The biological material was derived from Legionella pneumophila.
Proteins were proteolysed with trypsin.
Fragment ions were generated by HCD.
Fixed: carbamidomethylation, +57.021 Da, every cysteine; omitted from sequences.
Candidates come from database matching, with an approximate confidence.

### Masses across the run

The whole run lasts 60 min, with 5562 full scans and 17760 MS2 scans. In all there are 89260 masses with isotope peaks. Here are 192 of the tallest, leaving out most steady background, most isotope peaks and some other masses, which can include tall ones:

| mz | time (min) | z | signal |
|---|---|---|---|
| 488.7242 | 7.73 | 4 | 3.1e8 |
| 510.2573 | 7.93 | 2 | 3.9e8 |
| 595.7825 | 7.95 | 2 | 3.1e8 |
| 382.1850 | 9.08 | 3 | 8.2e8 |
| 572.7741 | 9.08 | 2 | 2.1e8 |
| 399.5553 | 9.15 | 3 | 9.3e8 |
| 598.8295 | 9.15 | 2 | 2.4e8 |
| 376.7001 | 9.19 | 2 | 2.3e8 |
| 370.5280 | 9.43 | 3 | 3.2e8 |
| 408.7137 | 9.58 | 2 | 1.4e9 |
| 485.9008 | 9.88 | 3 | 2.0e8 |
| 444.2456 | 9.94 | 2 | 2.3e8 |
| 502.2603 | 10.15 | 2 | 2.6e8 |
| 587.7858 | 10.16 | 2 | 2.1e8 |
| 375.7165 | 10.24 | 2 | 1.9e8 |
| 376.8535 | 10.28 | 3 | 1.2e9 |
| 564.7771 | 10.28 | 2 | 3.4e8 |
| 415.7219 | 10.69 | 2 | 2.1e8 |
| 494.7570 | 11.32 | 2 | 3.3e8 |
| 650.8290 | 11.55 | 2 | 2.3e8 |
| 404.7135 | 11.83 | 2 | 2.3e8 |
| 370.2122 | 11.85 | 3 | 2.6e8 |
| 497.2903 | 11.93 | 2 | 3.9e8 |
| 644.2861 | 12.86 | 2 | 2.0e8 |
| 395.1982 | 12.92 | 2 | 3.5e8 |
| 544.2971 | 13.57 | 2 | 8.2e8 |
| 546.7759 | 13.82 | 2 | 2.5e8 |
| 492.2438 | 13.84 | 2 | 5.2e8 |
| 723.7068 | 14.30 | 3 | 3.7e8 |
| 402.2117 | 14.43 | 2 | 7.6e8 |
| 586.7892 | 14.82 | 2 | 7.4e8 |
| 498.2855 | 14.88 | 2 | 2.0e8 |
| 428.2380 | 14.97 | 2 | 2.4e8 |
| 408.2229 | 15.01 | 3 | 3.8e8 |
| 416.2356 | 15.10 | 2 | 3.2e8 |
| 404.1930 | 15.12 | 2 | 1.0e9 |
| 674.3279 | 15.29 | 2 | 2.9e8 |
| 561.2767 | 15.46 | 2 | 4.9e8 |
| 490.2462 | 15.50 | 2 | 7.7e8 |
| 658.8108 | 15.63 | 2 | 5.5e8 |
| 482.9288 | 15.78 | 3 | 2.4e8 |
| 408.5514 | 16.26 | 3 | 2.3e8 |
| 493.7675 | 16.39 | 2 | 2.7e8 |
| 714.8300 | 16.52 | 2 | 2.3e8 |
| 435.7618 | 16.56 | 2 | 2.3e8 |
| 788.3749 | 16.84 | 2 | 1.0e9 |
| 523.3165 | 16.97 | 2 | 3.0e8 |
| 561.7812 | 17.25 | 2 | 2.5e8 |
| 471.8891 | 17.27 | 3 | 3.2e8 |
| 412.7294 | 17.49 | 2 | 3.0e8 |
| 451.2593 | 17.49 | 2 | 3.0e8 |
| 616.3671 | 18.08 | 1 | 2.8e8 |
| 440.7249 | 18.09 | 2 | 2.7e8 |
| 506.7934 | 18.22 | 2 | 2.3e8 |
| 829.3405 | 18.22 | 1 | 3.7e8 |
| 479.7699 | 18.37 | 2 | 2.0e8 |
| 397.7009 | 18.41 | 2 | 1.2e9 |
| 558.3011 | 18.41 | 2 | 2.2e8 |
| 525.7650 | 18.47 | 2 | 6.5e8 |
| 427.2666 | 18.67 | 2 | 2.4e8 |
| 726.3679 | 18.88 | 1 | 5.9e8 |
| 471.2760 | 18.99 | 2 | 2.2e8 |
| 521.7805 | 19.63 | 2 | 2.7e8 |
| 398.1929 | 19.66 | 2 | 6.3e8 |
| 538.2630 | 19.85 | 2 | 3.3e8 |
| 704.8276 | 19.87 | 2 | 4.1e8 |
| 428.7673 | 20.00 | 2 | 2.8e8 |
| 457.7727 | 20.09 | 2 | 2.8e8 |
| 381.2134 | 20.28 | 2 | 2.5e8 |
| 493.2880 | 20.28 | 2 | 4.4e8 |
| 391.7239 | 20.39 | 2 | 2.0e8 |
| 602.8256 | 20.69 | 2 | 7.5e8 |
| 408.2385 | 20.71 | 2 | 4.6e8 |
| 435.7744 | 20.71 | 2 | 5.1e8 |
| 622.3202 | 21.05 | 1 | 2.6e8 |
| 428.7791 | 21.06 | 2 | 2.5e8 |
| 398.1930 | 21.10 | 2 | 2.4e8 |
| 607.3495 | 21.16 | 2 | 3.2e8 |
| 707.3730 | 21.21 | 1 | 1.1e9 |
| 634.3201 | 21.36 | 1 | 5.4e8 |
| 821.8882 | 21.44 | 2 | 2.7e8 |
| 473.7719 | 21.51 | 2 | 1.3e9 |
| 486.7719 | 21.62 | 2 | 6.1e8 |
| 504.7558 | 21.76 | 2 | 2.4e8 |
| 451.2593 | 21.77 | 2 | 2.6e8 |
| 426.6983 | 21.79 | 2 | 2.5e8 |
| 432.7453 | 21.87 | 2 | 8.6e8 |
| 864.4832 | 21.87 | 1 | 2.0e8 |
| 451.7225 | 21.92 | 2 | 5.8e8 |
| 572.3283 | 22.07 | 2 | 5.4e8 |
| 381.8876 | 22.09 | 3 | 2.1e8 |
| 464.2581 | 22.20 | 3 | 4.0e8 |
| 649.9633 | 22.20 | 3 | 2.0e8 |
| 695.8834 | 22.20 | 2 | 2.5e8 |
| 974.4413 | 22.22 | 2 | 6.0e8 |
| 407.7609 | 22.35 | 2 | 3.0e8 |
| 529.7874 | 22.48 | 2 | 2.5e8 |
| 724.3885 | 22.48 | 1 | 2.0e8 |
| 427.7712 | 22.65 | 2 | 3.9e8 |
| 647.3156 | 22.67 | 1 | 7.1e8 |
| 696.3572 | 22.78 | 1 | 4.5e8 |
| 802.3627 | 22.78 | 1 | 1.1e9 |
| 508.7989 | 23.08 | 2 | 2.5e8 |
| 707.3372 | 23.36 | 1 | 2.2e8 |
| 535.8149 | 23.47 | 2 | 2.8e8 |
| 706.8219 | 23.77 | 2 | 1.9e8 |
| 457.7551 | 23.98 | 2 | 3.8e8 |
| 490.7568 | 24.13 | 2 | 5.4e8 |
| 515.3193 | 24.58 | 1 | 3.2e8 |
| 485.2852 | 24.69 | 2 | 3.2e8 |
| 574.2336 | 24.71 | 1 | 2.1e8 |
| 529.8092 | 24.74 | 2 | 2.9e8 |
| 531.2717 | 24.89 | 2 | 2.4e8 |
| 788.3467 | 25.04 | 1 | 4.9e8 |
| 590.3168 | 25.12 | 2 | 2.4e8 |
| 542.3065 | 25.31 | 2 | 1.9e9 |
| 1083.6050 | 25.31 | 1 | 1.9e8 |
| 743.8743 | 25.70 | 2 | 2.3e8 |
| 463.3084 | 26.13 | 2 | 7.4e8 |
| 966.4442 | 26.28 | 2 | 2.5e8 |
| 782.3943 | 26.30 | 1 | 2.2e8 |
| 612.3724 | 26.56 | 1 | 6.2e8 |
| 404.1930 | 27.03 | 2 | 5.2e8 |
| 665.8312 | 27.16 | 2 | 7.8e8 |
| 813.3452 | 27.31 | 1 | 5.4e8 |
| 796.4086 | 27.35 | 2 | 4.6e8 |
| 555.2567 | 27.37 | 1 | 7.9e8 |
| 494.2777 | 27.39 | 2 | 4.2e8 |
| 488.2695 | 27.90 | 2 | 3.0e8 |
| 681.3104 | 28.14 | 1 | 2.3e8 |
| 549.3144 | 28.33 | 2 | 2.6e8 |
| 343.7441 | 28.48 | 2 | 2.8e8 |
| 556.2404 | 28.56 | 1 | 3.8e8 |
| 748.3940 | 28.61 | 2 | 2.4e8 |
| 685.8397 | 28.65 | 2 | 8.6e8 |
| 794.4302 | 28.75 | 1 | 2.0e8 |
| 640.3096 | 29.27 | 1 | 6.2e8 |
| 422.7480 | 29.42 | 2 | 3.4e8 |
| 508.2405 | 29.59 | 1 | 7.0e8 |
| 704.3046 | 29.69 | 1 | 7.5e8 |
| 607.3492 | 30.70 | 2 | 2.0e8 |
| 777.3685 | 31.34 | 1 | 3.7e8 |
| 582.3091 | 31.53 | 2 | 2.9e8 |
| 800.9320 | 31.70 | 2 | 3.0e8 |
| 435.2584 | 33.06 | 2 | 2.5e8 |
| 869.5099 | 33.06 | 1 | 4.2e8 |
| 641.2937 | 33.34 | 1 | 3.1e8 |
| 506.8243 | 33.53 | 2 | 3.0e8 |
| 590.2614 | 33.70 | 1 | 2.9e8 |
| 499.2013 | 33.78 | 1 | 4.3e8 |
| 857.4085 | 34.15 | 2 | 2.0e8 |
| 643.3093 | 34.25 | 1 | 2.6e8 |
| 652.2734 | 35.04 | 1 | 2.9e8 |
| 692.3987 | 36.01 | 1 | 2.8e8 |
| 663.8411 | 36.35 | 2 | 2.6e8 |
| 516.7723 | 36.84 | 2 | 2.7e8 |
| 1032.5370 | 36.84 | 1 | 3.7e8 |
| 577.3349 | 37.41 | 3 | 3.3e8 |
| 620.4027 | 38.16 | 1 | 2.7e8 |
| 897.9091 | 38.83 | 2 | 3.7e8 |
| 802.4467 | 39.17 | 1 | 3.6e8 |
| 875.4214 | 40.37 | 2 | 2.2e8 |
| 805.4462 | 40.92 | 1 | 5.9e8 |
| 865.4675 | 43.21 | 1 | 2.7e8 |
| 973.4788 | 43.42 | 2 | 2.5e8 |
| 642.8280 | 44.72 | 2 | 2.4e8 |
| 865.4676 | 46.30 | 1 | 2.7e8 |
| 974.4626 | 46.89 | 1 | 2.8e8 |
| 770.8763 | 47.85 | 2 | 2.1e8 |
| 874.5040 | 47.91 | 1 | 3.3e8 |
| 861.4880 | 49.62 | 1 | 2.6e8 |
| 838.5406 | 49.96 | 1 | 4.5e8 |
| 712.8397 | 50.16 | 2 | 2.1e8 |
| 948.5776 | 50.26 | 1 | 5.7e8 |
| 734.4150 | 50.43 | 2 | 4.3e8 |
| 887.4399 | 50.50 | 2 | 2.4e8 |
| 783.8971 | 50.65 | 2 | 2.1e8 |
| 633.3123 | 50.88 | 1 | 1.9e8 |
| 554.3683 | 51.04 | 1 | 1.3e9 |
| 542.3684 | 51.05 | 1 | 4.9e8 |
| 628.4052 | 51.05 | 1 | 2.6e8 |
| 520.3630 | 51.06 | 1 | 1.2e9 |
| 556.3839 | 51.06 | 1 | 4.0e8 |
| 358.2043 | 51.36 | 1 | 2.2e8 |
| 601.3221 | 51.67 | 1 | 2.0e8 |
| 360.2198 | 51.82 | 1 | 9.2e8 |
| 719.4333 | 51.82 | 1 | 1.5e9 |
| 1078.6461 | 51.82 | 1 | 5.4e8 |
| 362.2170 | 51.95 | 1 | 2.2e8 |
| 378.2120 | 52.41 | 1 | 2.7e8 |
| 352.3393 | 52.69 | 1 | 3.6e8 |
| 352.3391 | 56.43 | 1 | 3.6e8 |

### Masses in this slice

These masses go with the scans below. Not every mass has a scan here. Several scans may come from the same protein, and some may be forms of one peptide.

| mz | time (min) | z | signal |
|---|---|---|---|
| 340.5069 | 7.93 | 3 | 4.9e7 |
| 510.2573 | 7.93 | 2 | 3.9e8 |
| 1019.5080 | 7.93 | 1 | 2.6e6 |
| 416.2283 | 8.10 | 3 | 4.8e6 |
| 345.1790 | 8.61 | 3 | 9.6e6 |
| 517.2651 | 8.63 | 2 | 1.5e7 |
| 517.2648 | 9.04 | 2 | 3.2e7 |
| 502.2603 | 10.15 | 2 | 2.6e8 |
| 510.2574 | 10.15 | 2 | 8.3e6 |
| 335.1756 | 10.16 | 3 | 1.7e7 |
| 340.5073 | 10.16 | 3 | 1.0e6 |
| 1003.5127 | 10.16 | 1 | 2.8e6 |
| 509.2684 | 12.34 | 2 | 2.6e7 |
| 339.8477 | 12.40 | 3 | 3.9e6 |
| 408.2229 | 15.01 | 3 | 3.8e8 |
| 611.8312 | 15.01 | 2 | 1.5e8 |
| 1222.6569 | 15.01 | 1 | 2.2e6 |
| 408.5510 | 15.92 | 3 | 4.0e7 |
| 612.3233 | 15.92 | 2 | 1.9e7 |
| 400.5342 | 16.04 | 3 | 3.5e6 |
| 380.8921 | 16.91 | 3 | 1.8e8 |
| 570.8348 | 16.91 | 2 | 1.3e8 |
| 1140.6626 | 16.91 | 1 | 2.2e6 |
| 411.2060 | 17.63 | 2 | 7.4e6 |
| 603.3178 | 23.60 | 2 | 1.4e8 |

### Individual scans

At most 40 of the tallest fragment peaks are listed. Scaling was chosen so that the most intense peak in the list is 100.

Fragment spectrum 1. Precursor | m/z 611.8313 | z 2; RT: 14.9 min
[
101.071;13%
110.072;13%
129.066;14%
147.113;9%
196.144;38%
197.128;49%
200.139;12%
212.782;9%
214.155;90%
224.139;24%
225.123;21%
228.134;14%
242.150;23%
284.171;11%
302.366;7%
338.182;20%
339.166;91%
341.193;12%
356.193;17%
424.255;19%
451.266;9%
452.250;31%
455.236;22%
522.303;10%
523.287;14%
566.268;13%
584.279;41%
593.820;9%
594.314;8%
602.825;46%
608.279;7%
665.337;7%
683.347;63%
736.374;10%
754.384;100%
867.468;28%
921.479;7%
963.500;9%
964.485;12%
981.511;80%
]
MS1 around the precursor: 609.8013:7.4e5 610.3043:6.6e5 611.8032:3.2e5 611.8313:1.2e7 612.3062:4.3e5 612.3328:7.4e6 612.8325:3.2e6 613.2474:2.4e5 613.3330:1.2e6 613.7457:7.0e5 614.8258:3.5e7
Fragment annotation:
| m/z | ion |
|---|---|
| 101.07 | a1 |
| 110.07 | Imm-H |
| 147.11 | y1 |
| 200.14 | internal IN-CO |
| 214.16 | a2 |
| 224.14 | b2-H2O |
| 225.12 | b2-NH3 |
| 228.13 | internal IN |
| 242.15 | b2 |
| 284.17 | y2 |
| 338.18 | b3-H2O |
| 339.17 | b3-NH3 |
| 341.19 | y3 |
| 356.19 | b3 |
| 451.27 | b4-H2O |
| 452.25 | b4-NH3 |
| 455.24 | y4 |
| 522.30 | b5-H2O |
| 523.29 | b5-NH3 |
| 566.27 | y5-H2O |
| 584.28 | y5 |
| 602.83 | prec-H2O²⁺ |
| 665.34 | y6-H2O |
| 683.35 | y6 |
| 736.37 | y7-H2O |
| 754.38 | y7 |
| 867.47 | y8 |
| 921.48 | b9-H2O |
| 963.50 | y9-H2O |
| 964.49 | y9-NH3 |
| 981.51 | y9 |
Peptide call: QINLAVENGHK (99%)

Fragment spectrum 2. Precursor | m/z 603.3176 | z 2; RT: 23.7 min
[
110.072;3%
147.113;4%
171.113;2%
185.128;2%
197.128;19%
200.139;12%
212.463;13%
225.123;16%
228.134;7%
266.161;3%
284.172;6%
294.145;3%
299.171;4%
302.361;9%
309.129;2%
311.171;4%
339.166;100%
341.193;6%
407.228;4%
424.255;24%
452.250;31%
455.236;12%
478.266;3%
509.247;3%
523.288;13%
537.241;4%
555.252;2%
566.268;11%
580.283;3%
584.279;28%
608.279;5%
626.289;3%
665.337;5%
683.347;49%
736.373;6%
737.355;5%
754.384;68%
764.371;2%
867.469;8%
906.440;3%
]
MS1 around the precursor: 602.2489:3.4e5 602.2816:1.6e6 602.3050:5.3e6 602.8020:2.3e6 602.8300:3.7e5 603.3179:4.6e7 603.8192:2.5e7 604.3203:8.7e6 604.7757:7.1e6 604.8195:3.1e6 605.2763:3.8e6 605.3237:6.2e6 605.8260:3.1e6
Relative to scan 1, the neutral mass is about 17.03 Da lighter. Shared peaks include that scan's y1, y2, y3, y4, y5, y6, y7 and y8. Moved by the same mass: scan 1's b2 to 225.12, b3 to 339.17.
Fragment annotation:
| m/z | ion |
|---|---|
| 110.07 | Imm-H |
| 147.11 | y1 |
| 171.11 | internal AV |
| 185.13 | internal LA |
| 197.13 | a2 |
| 200.14 | internal IN-CO |
| 225.12 | b2 |
| 228.13 | internal IN |
| 266.16 | y2-H2O |
| 284.17 | y2 |
| 299.17 | internal NLA |
| 309.13 | internal NGH |
| 311.17 | a3 |
| 339.17 | b3 |
| 341.19 | y3 |
| 424.26 | a4 |
| 452.25 | b4 |
| 455.24 | y4 |
| 523.29 | b5 |
| 566.27 | y5-H2O |
| 584.28 | y5 |
| 665.34 | y6-H2O |
| 683.35 | y6 |
| 736.37 | y7-H2O |
| 737.36 | y7-NH3 |
| 754.38 | y7 |
| 867.47 | y8 |
Peptide call: (-17.03)-QINLAVENGHK (99%)

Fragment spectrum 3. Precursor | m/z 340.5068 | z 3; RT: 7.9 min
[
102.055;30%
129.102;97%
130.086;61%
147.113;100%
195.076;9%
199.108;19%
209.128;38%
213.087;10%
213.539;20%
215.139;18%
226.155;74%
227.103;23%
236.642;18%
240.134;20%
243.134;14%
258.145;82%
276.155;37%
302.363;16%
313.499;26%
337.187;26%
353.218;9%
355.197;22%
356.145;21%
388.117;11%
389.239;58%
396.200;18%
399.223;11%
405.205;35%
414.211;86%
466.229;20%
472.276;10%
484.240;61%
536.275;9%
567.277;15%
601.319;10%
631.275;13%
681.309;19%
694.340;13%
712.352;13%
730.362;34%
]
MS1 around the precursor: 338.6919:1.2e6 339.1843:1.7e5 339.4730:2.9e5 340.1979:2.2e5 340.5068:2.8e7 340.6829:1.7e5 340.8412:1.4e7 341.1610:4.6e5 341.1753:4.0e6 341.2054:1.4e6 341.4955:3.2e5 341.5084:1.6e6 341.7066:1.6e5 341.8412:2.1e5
Fragment annotation:
| m/z | ion |
|---|---|
| 102.06 | Imm-E |
| 129.10 | y1-H2O |
| 130.09 | y1-NH3 |
| 147.11 | y1 |
| 199.11 | internal PE-CO |
| 209.13 | b2-NH3 |
| 215.14 | internal LE-CO |
| 226.16 | b2 |
| 227.10 | internal PE |
| 243.13 | internal LE |
| 258.15 | y2-H2O |
| 276.16 | y2 |
| 337.19 | b3-H2O |
| 355.20 | b3 |
| 356.15 | internal PEE |
| 389.24 | y3 |
| 466.23 | b4-H2O |
| 472.28 | y4-CH4SO |
| 484.24 | b4 |
| 536.28 | y4 |
| 567.28 | b5-CH4SO |
| 601.32 | y5-CH4SO |
| 631.28 | b5 |
| 730.36 | y6-CH4SO |
Peptide call: KPEEM(+15.99)LEK (99%)

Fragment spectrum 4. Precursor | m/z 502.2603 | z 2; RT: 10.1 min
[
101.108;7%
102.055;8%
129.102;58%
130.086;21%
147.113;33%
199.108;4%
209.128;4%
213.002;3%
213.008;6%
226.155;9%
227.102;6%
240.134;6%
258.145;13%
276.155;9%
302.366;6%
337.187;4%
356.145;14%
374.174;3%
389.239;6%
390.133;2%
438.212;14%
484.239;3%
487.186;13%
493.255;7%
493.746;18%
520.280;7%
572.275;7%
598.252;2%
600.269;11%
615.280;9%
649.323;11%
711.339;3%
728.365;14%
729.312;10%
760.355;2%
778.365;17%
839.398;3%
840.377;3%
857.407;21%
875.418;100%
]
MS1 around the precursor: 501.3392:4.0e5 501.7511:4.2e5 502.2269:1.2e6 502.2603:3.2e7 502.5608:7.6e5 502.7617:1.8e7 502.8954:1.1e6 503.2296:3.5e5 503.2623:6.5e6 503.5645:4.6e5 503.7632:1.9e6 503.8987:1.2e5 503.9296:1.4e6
Relative to scan 3, this peptide measures about 15.99 Da lighter. Shared peaks include that scan's b2, b4, y1, y2 and y3. Shifted by that mass: that scan's b5 to 615.28, y4 to 520.28.
Fragment annotation:
| m/z | ion |
|---|---|
| 101.11 | a1 |
| 102.06 | Imm-E |
| 129.10 | y1-H2O |
| 130.09 | y1-NH3 |
| 147.11 | y1 |
| 199.11 | internal PE-CO |
| 209.13 | b2-NH3 |
| 226.16 | b2 |
| 227.10 | internal PE |
| 258.15 | y2-H2O |
| 276.16 | y2 |
| 337.19 | b3-H2O |
| 356.15 | internal PEE |
| 374.17 | internal EML |
| 389.24 | y3 |
| 390.13 | internal EEM |
| 438.21 | y7²⁺ |
| 484.24 | b4 |
| 487.19 | internal PEEM |
| 493.26 | prec-H2O²⁺ |
| 493.75 | prec-NH3²⁺ |
| 520.28 | y4 |
| 598.25 | b5-NH3 |
| 600.27 | internal PEEML |
| 615.28 | b5 |
| 649.32 | y5 |
| 711.34 | b6-NH3 |
| 728.37 | b6 |
| 729.31 | internal PEEMLE |
| 760.36 | y6-H2O |
| 778.37 | y6 |
| 839.40 | b7-H2O |
| 840.38 | b7-NH3 |
| 857.41 | b7 |
| 875.42 | y7 |
Peptide call: KPEEMLEK (99%)

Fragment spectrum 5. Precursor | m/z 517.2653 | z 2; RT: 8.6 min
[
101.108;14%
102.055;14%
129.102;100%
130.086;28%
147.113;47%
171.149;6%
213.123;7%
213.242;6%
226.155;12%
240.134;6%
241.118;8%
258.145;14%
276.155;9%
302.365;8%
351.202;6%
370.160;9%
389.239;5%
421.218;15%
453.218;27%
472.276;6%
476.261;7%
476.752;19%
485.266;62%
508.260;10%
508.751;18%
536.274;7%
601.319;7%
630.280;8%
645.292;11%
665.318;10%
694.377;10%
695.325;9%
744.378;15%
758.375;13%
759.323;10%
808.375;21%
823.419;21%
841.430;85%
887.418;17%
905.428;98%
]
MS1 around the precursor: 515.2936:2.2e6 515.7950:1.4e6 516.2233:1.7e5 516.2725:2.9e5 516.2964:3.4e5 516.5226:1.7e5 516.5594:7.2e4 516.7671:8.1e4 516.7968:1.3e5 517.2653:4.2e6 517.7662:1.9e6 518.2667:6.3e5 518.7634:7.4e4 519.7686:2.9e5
Compared with scan 3, this peptide measures about 14.02 Da heavier. The peaks in common include that scan's b2, y1, y2, y3 and y4. Moved by the same mass: that scan's b5 to 645.29.
Fragment annotation:
| m/z | ion |
|---|---|
| 101.11 | a1 |
| 102.06 | Imm-E |
| 129.10 | y1-H2O |
| 130.09 | y1-NH3 |
| 147.11 | y1 |
| 226.16 | b2 |
| 241.12 | b4-NH3²⁺ |
| 258.15 | y2-H2O |
| 276.16 | y2 |
| 351.20 | b3-H2O |
| 370.16 | internal PE(+14.02)E |
| 389.24 | y3 |
| 421.22 | y7-CH4SO²⁺ |
| 453.22 | y7²⁺ |
| 472.28 | y4-CH4SO |
| 485.27 | prec-CH4SO²⁺ |
| 508.26 | prec-H2O²⁺ |
| 508.75 | prec-NH3²⁺ |
| 536.27 | y4 |
| 601.32 | y5-CH4SO |
| 630.28 | internal PE(+14.02)EM(+15.99)L |
| 645.29 | b5 |
| 665.32 | y5 |
| 694.38 | b6-CH4SO |
| 744.38 | y6-CH4SO |
| 758.38 | b6 |
| 759.32 | internal PE(+14.02)EM(+15.99)LE |
| 808.38 | y6 |
| 823.42 | b7-CH4SO |
| 841.43 | y7-CH4SO |
| 887.42 | b7 |
| 905.43 | y7 |
Peptide call: KPE(+14.02)EM(+15.99)LEK (85%) or other (15%)

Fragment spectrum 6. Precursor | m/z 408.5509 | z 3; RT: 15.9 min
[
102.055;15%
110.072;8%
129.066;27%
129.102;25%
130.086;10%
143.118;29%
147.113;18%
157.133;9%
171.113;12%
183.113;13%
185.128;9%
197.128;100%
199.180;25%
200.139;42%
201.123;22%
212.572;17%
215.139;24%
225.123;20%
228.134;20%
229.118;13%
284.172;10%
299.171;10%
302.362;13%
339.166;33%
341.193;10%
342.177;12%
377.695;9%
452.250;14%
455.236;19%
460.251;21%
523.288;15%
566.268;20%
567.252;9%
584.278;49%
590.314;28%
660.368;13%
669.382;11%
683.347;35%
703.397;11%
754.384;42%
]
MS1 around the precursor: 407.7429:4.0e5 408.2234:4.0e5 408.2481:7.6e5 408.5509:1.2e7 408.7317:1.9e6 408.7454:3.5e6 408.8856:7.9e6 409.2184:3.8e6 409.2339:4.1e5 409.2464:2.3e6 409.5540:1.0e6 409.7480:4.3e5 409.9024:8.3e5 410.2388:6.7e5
Relative to scan 1, this peptide measures about 0.98 Da heavier. The peaks in common include that scan's y1, y2, y3, y4, y5, y6 and y7.
Fragment annotation:
| m/z | ion |
|---|---|
| 102.06 | a1 |
| 110.07 | Imm-H |
| 129.10 | y1-H2O |
| 130.09 | y1-NH3 |
| 143.12 | internal AV-CO |
| 147.11 | y1 |
| 157.13 | internal LA-CO |
| 171.11 | internal AV |
| 185.13 | internal LA |
| 200.14 | internal IN-CO |
| 201.12 | internal VE-CO |
| 215.14 | a2 |
| 225.12 | b2-H2O |
| 228.13 | internal IN |
| 229.12 | internal VE |
| 284.17 | y2 |
| 299.17 | internal NLA |
| 339.17 | b3-H2O |
| 341.19 | y3 |
| 342.18 | y6²⁺ |
| 377.70 | y7²⁺ |
| 452.25 | b4-H2O |
| 455.24 | y4 |
| 523.29 | b5-H2O |
| 566.27 | y5-H2O |
| 567.25 | y5-NH3 |
| 584.28 | y5 |
| 683.35 | y6 |
| 754.38 | y7 |
Peptide call: Q(+0.98)INLAVENGHK (90%) or QIN(+0.98)LAVENGHK (10%)
Localization is not certain.

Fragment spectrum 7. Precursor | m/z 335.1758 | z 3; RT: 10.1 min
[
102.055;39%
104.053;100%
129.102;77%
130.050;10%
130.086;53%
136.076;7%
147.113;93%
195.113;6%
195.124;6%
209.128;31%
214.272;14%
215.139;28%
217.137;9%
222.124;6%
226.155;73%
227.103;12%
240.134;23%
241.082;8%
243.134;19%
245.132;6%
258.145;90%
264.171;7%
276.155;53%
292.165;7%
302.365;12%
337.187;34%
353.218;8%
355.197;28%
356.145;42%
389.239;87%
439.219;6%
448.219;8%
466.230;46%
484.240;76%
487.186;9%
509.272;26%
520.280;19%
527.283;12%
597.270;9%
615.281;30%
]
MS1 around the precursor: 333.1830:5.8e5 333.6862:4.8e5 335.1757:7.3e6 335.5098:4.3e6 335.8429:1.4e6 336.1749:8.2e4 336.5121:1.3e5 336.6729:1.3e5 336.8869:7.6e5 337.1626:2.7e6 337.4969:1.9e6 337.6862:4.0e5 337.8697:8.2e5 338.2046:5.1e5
Same neutral mass as scan 4, in a different charge state and at about the same time. Shared peaks include that scan's b2, b4, b5, y1, y2, y3 and y4.
Fragment annotation:
| m/z | ion |
|---|---|
| 102.06 | Imm-E |
| 104.05 | Imm-M |
| 129.10 | y1-H2O |
| 130.09 | y1-NH3 |
| 147.11 | y1 |
| 195.12 | y3²⁺ |
| 209.13 | b2-NH3 |
| 215.14 | internal LE-CO |
| 217.14 | internal ML-CO |
| 226.16 | b2 |
| 227.10 | internal PE |
| 243.13 | internal LE |
| 245.13 | internal ML |
| 258.15 | y2-H2O |
| 276.16 | y2 |
| 337.19 | b3-H2O |
| 355.20 | b3 |
| 356.15 | internal PEE |
| 389.24 | y3 |
| 466.23 | b4-H2O |
| 484.24 | b4 |
| 487.19 | internal PEEM |
| 520.28 | y4 |
| 597.27 | b5-H2O |
| 615.28 | b5 |
Peptide call: KPEEMLEK (99%)

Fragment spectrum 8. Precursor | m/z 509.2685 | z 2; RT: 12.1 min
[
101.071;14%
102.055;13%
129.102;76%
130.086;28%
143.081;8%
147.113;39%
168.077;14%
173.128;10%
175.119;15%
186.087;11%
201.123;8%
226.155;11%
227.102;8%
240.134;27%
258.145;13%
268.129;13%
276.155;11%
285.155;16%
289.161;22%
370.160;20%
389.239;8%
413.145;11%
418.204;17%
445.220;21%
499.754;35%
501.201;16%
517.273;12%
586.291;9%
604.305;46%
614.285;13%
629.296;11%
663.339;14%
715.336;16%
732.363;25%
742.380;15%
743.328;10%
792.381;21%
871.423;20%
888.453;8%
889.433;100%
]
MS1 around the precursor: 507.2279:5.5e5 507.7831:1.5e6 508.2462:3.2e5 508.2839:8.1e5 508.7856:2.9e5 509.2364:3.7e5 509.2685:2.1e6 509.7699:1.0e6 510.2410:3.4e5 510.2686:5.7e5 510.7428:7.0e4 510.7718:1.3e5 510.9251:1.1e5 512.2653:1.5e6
Relative to scan 4, this peptide measures about 14.02 Da heavier. Recurring here: that scan's b2, y1, y2 and y3. Moved by the same mass: scan 4's b5 to 629.30, b6 to 742.38, b7 to 871.42, y5 to 663.34, y6 to 792.38.
Fragment annotation:
| m/z | ion |
|---|---|
| 102.06 | Imm-E |
| 129.10 | y1-H2O |
| 130.09 | y1-NH3 |
| 147.11 | y1 |
| 226.16 | b2 |
| 258.15 | y2-H2O |
| 276.16 | y2 |
| 370.16 | internal PEE(+14.02) |
| 389.24 | y3 |
| 445.22 | y7²⁺ |
| 501.20 | internal PEE(+14.02)M |
| 614.29 | internal PEE(+14.02)ML |
| 629.30 | b5 |
| 663.34 | y5 |
| 742.38 | b6 |
| 743.33 | internal PEE(+14.02)MLE |
| 792.38 | y6 |
| 871.42 | b7 |
| 889.43 | y7 |
Peptide call: KPEE(+14.02)MLEK (85%) or other (15%)

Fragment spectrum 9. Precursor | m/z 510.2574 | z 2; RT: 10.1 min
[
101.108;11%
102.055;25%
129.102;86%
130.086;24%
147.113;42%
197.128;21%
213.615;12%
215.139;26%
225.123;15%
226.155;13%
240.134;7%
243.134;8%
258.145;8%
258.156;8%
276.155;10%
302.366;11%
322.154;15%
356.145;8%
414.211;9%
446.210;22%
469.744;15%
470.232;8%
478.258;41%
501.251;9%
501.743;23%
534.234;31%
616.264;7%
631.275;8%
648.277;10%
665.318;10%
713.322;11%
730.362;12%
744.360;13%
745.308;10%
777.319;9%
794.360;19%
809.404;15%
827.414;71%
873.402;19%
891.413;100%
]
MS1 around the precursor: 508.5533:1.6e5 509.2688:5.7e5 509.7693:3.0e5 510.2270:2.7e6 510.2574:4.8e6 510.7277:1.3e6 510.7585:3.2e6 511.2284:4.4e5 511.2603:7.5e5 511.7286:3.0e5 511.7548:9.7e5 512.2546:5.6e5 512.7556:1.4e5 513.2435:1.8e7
The same neutral mass as scan 3, in a different charge state, but 2 min later. Recurring here: that scan's b2, b5, y1 and y2.
Fragment annotation:
| m/z | ion |
|---|---|
| 101.11 | a1 |
| 102.06 | Imm-E |
| 129.10 | y1-H2O |
| 130.09 | y1-NH3 |
| 147.11 | y1 |
| 215.14 | internal LE-CO |
| 225.12 | internal LE-H2O |
| 226.16 | b2 |
| 243.13 | internal LE |
| 258.15 | y2-H2O |
| 276.16 | y2 |
| 356.15 | internal PEE |
| 414.21 | y7-CH4SO²⁺ |
| 446.21 | y7²⁺ |
| 478.26 | prec-CH4SO²⁺ |
| 501.25 | prec-H2O²⁺ |
| 501.74 | prec-NH3²⁺ |
| 616.26 | internal PEEM(+15.99)L |
| 631.28 | b5 |
| 665.32 | y5 |
| 730.36 | y6-CH4SO |
| 744.36 | b6 |
| 745.31 | internal PEEM(+15.99)LE |
| 794.36 | y6 |
| 809.40 | b7-CH4SO |
| 827.41 | y7-CH4SO |
| 873.40 | b7 |
| 891.41 | y7 |
Peptide call: KPEEM(+15.99)LEK (99%)

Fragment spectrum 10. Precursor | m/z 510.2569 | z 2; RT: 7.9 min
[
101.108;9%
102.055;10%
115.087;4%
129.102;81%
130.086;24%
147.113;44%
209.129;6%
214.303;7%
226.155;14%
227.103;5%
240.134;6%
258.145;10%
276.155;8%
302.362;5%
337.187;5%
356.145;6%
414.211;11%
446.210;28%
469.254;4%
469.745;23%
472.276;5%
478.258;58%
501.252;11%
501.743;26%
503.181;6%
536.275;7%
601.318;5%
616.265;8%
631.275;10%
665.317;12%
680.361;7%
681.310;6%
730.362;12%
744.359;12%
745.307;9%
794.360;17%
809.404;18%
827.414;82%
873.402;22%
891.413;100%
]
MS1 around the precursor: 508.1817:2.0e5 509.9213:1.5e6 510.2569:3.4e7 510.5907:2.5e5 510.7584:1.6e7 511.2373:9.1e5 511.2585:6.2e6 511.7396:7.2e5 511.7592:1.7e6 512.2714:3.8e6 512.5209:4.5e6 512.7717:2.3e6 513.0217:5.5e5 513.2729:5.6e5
Same neutral mass as scan 3, at another charge and at about the same time. Shared peaks include that scan's b2, b5, y1, y2 and y4.
Fragment annotation:
| m/z | ion |
|---|---|
| 101.11 | a1 |
| 102.06 | Imm-E |
| 129.10 | y1-H2O |
| 130.09 | y1-NH3 |
| 147.11 | y1 |
| 209.13 | b2-NH3 |
| 226.16 | b2 |
| 227.10 | internal PE |
| 258.15 | y2-H2O |
| 276.16 | y2 |
| 337.19 | b3-H2O |
| 356.15 | internal PEE |
| 414.21 | y7-CH4SO²⁺ |
| 446.21 | y7²⁺ |
| 472.28 | y4-CH4SO |
| 478.26 | prec-CH4SO²⁺ |
| 501.25 | prec-H2O²⁺ |
| 501.74 | prec-NH3²⁺ |
| 503.18 | internal PEEM(+15.99) |
| 536.28 | y4 |
| 601.32 | y5-CH4SO |
| 616.27 | internal PEEM(+15.99)L |
| 631.28 | b5 |
| 665.32 | y5 |
| 680.36 | b6-CH4SO |
| 730.36 | y6-CH4SO |
| 744.36 | b6 |
| 745.31 | internal PEEM(+15.99)LE |
| 794.36 | y6 |
| 809.40 | b7-CH4SO |
| 827.41 | y7-CH4SO |
| 873.40 | b7 |
| 891.41 | y7 |
Peptide call: KPEEM(+15.99)LEK (99%)

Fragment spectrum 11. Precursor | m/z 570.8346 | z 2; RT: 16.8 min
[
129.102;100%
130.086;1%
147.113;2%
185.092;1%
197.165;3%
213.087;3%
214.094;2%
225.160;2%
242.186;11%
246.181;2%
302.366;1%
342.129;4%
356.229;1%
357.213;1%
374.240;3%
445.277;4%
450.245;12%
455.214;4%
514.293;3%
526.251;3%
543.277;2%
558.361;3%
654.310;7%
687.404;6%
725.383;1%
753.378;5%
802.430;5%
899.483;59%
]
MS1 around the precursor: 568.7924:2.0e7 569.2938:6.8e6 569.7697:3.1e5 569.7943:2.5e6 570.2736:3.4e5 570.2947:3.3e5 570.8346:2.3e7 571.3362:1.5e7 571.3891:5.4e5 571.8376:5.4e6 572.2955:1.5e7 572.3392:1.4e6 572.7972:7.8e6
Fragment annotation:
| m/z | ion |
|---|---|
| 129.10 | y1-H2O |
| 130.09 | y1-NH3 |
| 147.11 | y1 |
| 185.09 | internal PD-CO |
| 213.09 | internal PD |
| 225.16 | b2-NH3 |
| 242.19 | b2 |
| 246.18 | y2 |
| 342.13 | internal PDE |
| 356.23 | y3-H2O |
| 357.21 | y3-NH3 |
| 374.24 | y3 |
| 445.28 | y4 |
| 450.25 | y8²⁺ |
| 455.21 | internal PDEL |
| 514.29 | y9²⁺ |
| 526.25 | internal PDELA |
| 558.36 | y5 |
| 654.31 | internal PDELAQ |
| 687.40 | y6 |
| 802.43 | y7 |
| 899.48 | y8 |
Peptide call: LKPDELAQVK (99%)

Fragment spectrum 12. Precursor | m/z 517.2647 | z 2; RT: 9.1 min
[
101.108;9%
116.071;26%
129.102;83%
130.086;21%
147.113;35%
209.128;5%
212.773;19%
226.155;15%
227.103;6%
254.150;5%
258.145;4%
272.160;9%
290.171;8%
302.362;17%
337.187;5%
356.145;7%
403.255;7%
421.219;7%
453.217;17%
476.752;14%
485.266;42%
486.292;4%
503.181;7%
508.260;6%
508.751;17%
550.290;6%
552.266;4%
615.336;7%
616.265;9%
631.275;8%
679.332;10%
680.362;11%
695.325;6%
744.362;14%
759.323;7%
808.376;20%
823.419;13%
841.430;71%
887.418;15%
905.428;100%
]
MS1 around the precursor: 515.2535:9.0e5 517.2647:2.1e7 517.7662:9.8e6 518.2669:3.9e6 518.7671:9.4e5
The same precursor as scan 5. A modification may sit on another residue here, which would move the fragments between the two sites. The peaks in common include scan 5's b2, b7, y1, y6, y7 and y7²⁺.
Fragment annotation:
| m/z | ion |
|---|---|
| 101.11 | a1 |
| 129.10 | y1-H2O |
| 130.09 | y1-NH3 |
| 147.11 | y1 |
| 209.13 | b2-NH3 |
| 226.16 | b2 |
| 227.10 | internal PE |
| 272.16 | y2-H2O |
| 290.17 | y2 |
| 337.19 | b3-H2O |
| 356.15 | internal PEE |
| 403.26 | y3 |
| 421.22 | y7-CH4SO²⁺ |
| 453.22 | y7²⁺ |
| 485.27 | prec-CH4SO²⁺ |
| 486.29 | y4-CH4SO |
| 503.18 | internal PEEM(+15.99) |
| 508.26 | prec-H2O²⁺ |
| 508.75 | prec-NH3²⁺ |
| 550.29 | y4 |
| 615.34 | y5-CH4SO |
| 616.27 | internal PEEM(+15.99)L |
| 631.28 | b5 |
| 679.33 | y5 |
| 680.36 | b6-CH4SO |
| 744.36 | b6 |
| 759.32 | internal PEEM(+15.99)LE(+14.02) |
| 808.38 | y6 |
| 823.42 | b7-CH4SO |
| 841.43 | y7-CH4SO |
| 887.42 | b7 |
| 905.43 | y7 |
Peptide call: KPEEM(+15.99)LE(+14.02)K (90%)

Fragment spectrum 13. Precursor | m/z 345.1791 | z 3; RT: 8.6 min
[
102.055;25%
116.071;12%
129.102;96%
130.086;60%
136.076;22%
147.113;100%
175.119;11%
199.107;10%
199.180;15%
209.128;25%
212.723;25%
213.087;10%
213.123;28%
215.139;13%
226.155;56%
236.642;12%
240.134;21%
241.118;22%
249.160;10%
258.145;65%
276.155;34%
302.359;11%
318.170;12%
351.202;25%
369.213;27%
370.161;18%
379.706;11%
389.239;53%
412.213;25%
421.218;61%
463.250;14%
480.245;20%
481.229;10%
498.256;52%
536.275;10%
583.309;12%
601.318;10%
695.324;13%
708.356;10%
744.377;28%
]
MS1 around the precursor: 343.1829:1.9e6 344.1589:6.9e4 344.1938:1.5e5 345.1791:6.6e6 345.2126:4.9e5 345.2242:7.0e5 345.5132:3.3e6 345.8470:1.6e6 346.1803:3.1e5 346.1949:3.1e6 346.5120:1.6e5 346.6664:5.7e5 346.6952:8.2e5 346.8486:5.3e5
Same neutral mass as scan 5, in a different charge state and at about the same time. The peaks in common include that scan's b2, y1, y2, y3 and y4.
Fragment annotation:
| m/z | ion |
|---|---|
| 102.06 | Imm-E |
| 129.10 | y1-H2O |
| 130.09 | y1-NH3 |
| 147.11 | y1 |
| 209.13 | b2-NH3 |
| 226.16 | b2 |
| 241.12 | b4-NH3²⁺ |
| 258.15 | y2-H2O |
| 276.16 | y2 |
| 351.20 | b3-H2O |
| 369.21 | b3 |
| 370.16 | internal PE(+14.02)E |
| 389.24 | y3 |
| 480.25 | b4-H2O |
| 481.23 | b4-NH3 |
| 498.26 | b4 |
| 536.28 | y4 |
| 601.32 | y5-CH4SO |
| 744.38 | y6-CH4SO |
Peptide call: KPE(+14.02)EM(+15.99)LEK (85%) or other (15%)

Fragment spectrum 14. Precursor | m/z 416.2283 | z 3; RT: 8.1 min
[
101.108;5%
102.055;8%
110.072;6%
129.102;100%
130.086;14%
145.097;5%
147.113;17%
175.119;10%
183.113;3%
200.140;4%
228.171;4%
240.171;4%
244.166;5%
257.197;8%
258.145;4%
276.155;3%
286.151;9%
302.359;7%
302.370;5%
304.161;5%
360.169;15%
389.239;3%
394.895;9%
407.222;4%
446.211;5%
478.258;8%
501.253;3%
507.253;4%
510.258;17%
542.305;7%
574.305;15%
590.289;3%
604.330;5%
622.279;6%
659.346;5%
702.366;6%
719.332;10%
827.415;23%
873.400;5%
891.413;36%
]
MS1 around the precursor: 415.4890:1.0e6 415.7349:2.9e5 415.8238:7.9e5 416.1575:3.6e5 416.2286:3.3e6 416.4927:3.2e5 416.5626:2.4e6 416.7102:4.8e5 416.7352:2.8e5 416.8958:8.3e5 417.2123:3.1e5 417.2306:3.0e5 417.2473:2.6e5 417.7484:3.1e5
Against scan 9, the neutral mass is about 227.16 Da heavier. Recurring here: scan 9's y1, y2, y7 and y7²⁺.
Fragment annotation:
| m/z | ion |
|---|---|
| 101.11 | Imm-K |
| 102.06 | Imm-E |
| 129.10 | y1-H2O |
| 130.09 | y1-NH3 |
| 147.11 | y1 |
| 228.17 | b2 |
| 258.15 | y2-H2O |
| 276.16 | y2 |
| 389.24 | y3 |
| 394.90 | prec-CH4SO³⁺ |
| 446.21 | y7²⁺ |
| 478.26 | y8-CH4SO²⁺ |
| 501.25 | y8-H2O²⁺ |
| 510.26 | y8²⁺ |
| 542.31 | y9-CH4SO²⁺ |
| 574.31 | y9²⁺ |
| 827.42 | y7-CH4SO |
| 873.40 | y7-H2O |
| 891.41 | y7 |
Peptide call: VKKPEEM(+15.99)LEK (99%)

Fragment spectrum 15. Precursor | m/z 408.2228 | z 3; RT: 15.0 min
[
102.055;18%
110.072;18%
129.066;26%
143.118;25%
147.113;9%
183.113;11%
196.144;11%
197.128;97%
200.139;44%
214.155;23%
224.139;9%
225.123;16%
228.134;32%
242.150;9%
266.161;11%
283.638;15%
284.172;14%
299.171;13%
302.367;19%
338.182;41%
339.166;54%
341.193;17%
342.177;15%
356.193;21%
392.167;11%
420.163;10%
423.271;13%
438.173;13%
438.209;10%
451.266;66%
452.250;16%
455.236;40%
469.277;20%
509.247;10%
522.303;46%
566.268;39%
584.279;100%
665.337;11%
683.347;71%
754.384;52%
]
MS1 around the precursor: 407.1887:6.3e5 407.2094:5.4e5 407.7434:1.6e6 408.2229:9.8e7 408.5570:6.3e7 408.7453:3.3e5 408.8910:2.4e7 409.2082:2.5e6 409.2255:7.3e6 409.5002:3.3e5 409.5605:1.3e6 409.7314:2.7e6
Same neutral mass as scan 1, at another charge and at about the same time. Shared peaks include that scan's b3, y1, y2, y3, y4, y5, y6 and y7.
Fragment annotation:
| m/z | ion |
|---|---|
| 102.06 | Imm-E |
| 110.07 | Imm-H |
| 147.11 | y1 |
| 200.14 | internal IN-CO |
| 214.16 | a2 |
| 224.14 | b2-H2O |
| 225.12 | b2-NH3 |
| 228.13 | internal IN |
| 242.15 | b2 |
| 266.16 | y2-H2O |
| 283.64 | y5-H2O²⁺ |
| 284.17 | y2 |
| 299.17 | internal NLA |
| 338.18 | b3-H2O |
| 339.17 | b3-NH3 |
| 341.19 | y3 |
| 342.18 | y6²⁺ |
| 356.19 | b3 |
| 438.17 | internal ENGH |
| 438.21 | y4-NH3 |
| 451.27 | b4-H2O |
| 452.25 | b4-NH3 |
| 455.24 | y4 |
| 469.28 | b4 |
| 522.30 | b5-H2O |
| 566.27 | y5-H2O |
| 584.28 | y5 |
| 665.34 | y6-H2O |
| 683.35 | y6 |
| 754.38 | y7 |
Peptide call: QINLAVENGHK (99%)

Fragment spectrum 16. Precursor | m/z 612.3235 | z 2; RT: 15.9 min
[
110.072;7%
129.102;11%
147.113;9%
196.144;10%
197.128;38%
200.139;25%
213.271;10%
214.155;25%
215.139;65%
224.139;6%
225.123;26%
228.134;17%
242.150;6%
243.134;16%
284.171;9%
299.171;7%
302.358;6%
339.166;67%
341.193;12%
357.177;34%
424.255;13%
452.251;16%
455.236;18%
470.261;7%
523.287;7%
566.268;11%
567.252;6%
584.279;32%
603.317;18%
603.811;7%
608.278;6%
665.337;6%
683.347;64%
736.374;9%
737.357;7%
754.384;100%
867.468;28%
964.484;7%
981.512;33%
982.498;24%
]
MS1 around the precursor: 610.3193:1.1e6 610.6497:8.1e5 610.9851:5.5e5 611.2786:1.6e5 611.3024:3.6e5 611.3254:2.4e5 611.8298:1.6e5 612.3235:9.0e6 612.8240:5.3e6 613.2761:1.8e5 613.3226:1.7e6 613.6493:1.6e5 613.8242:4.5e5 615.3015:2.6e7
Same neutral mass as scan 6, in a different charge state and at about the same time. Shared peaks include that scan's y1, y2, y3, y4, y5, y6 and y7.
Fragment annotation:
| m/z | ion |
|---|---|
| 110.07 | Imm-H |
| 129.10 | y1-H2O |
| 147.11 | y1 |
| 200.14 | internal IN-CO |
| 215.14 | a2 |
| 225.12 | b2-H2O |
| 228.13 | internal IN |
| 243.13 | b2 |
| 284.17 | y2 |
| 299.17 | internal NLA |
| 339.17 | b3-H2O |
| 341.19 | y3 |
| 357.18 | b3 |
| 452.25 | b4-H2O |
| 455.24 | y4 |
| 470.26 | b4 |
| 523.29 | b5-H2O |
| 566.27 | y5-H2O |
| 567.25 | y5-NH3 |
| 584.28 | y5 |
| 603.32 | prec-H2O²⁺ |
| 603.81 | prec-NH3²⁺ |
| 665.34 | y6-H2O |
| 683.35 | y6 |
| 736.37 | y7-H2O |
| 737.36 | y7-NH3 |
| 754.38 | y7 |
| 867.47 | y8 |
| 964.48 | y9-NH3 |
| 981.51 | y9 |
Peptide call: Q(+0.98)INLAVENGHK (98%)

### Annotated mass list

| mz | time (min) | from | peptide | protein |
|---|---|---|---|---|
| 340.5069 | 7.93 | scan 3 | KPEEM(+15.99)LEK | Phasin family protein (A0AAN5PJ90) |
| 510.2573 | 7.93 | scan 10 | KPEEM(+15.99)LEK | Phasin family protein (A0AAN5PJ90) |
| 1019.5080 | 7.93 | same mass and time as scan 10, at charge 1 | KPEEM(+15.99)LEK | Phasin family protein (A0AAN5PJ90) |
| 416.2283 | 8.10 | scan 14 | VKKPEEM(+15.99)LEK | Phasin family protein (A0AAN5PJ90) |
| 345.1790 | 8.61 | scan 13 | KPE(+14.02)EM(+15.99)LEK | Phasin family protein (A0AAN5PJ90) |
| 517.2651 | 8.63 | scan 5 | KPE(+14.02)EM(+15.99)LEK | Phasin family protein (A0AAN5PJ90) |
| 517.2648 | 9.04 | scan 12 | KPEEM(+15.99)LE(+14.02)K | Phasin family protein (A0AAN5PJ90) |
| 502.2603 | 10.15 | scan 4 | KPEEMLEK | Phasin family protein (A0AAN5PJ90) |
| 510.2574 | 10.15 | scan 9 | KPEEM(+15.99)LEK | Phasin family protein (A0AAN5PJ90) |
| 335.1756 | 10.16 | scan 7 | KPEEMLEK | Phasin family protein (A0AAN5PJ90) |
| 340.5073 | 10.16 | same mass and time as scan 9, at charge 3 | KPEEM(+15.99)LEK | Phasin family protein (A0AAN5PJ90) |
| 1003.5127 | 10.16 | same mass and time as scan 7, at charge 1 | KPEEMLEK | Phasin family protein (A0AAN5PJ90) |
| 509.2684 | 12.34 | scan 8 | KPEE(+14.02)MLEK | Phasin family protein (A0AAN5PJ90) |
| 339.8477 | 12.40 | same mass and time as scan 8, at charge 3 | KPEE(+14.02)MLEK | Phasin family protein (A0AAN5PJ90) |
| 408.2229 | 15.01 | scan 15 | QINLAVENGHK | Phasin family protein (A0AAN5PJ90) |
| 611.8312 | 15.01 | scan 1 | QINLAVENGHK | Phasin family protein (A0AAN5PJ90) |
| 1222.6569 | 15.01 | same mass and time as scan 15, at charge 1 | QINLAVENGHK | Phasin family protein (A0AAN5PJ90) |
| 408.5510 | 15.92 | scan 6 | Q(+0.98)INLAVENGHK (site uncertain) | Phasin family protein (A0AAN5PJ90) |
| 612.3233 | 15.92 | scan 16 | Q(+0.98)INLAVENGHK | Phasin family protein (A0AAN5PJ90) |
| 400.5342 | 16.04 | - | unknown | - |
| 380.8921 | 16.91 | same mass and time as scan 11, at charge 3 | LKPDELAQVK | Phasin family protein (A0AAN5PJ90) |
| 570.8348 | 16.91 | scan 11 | LKPDELAQVK | Phasin family protein (A0AAN5PJ90) |
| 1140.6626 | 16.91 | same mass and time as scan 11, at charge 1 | LKPDELAQVK | Phasin family protein (A0AAN5PJ90) |
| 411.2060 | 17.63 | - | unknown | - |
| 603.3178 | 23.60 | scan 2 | (-17.03)-QINLAVENGHK | Phasin family protein (A0AAN5PJ90) |

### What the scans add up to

- Scans 1, 2, 3, 4, 5, 6, 7, 8, 9, 10, 11, 12, 13, 14, 15 and 16: 4 peptides of Phasin family protein (JBJ86_08120, A0AAN5PJ90). These scans cover residues 58-86 of its 118 residues.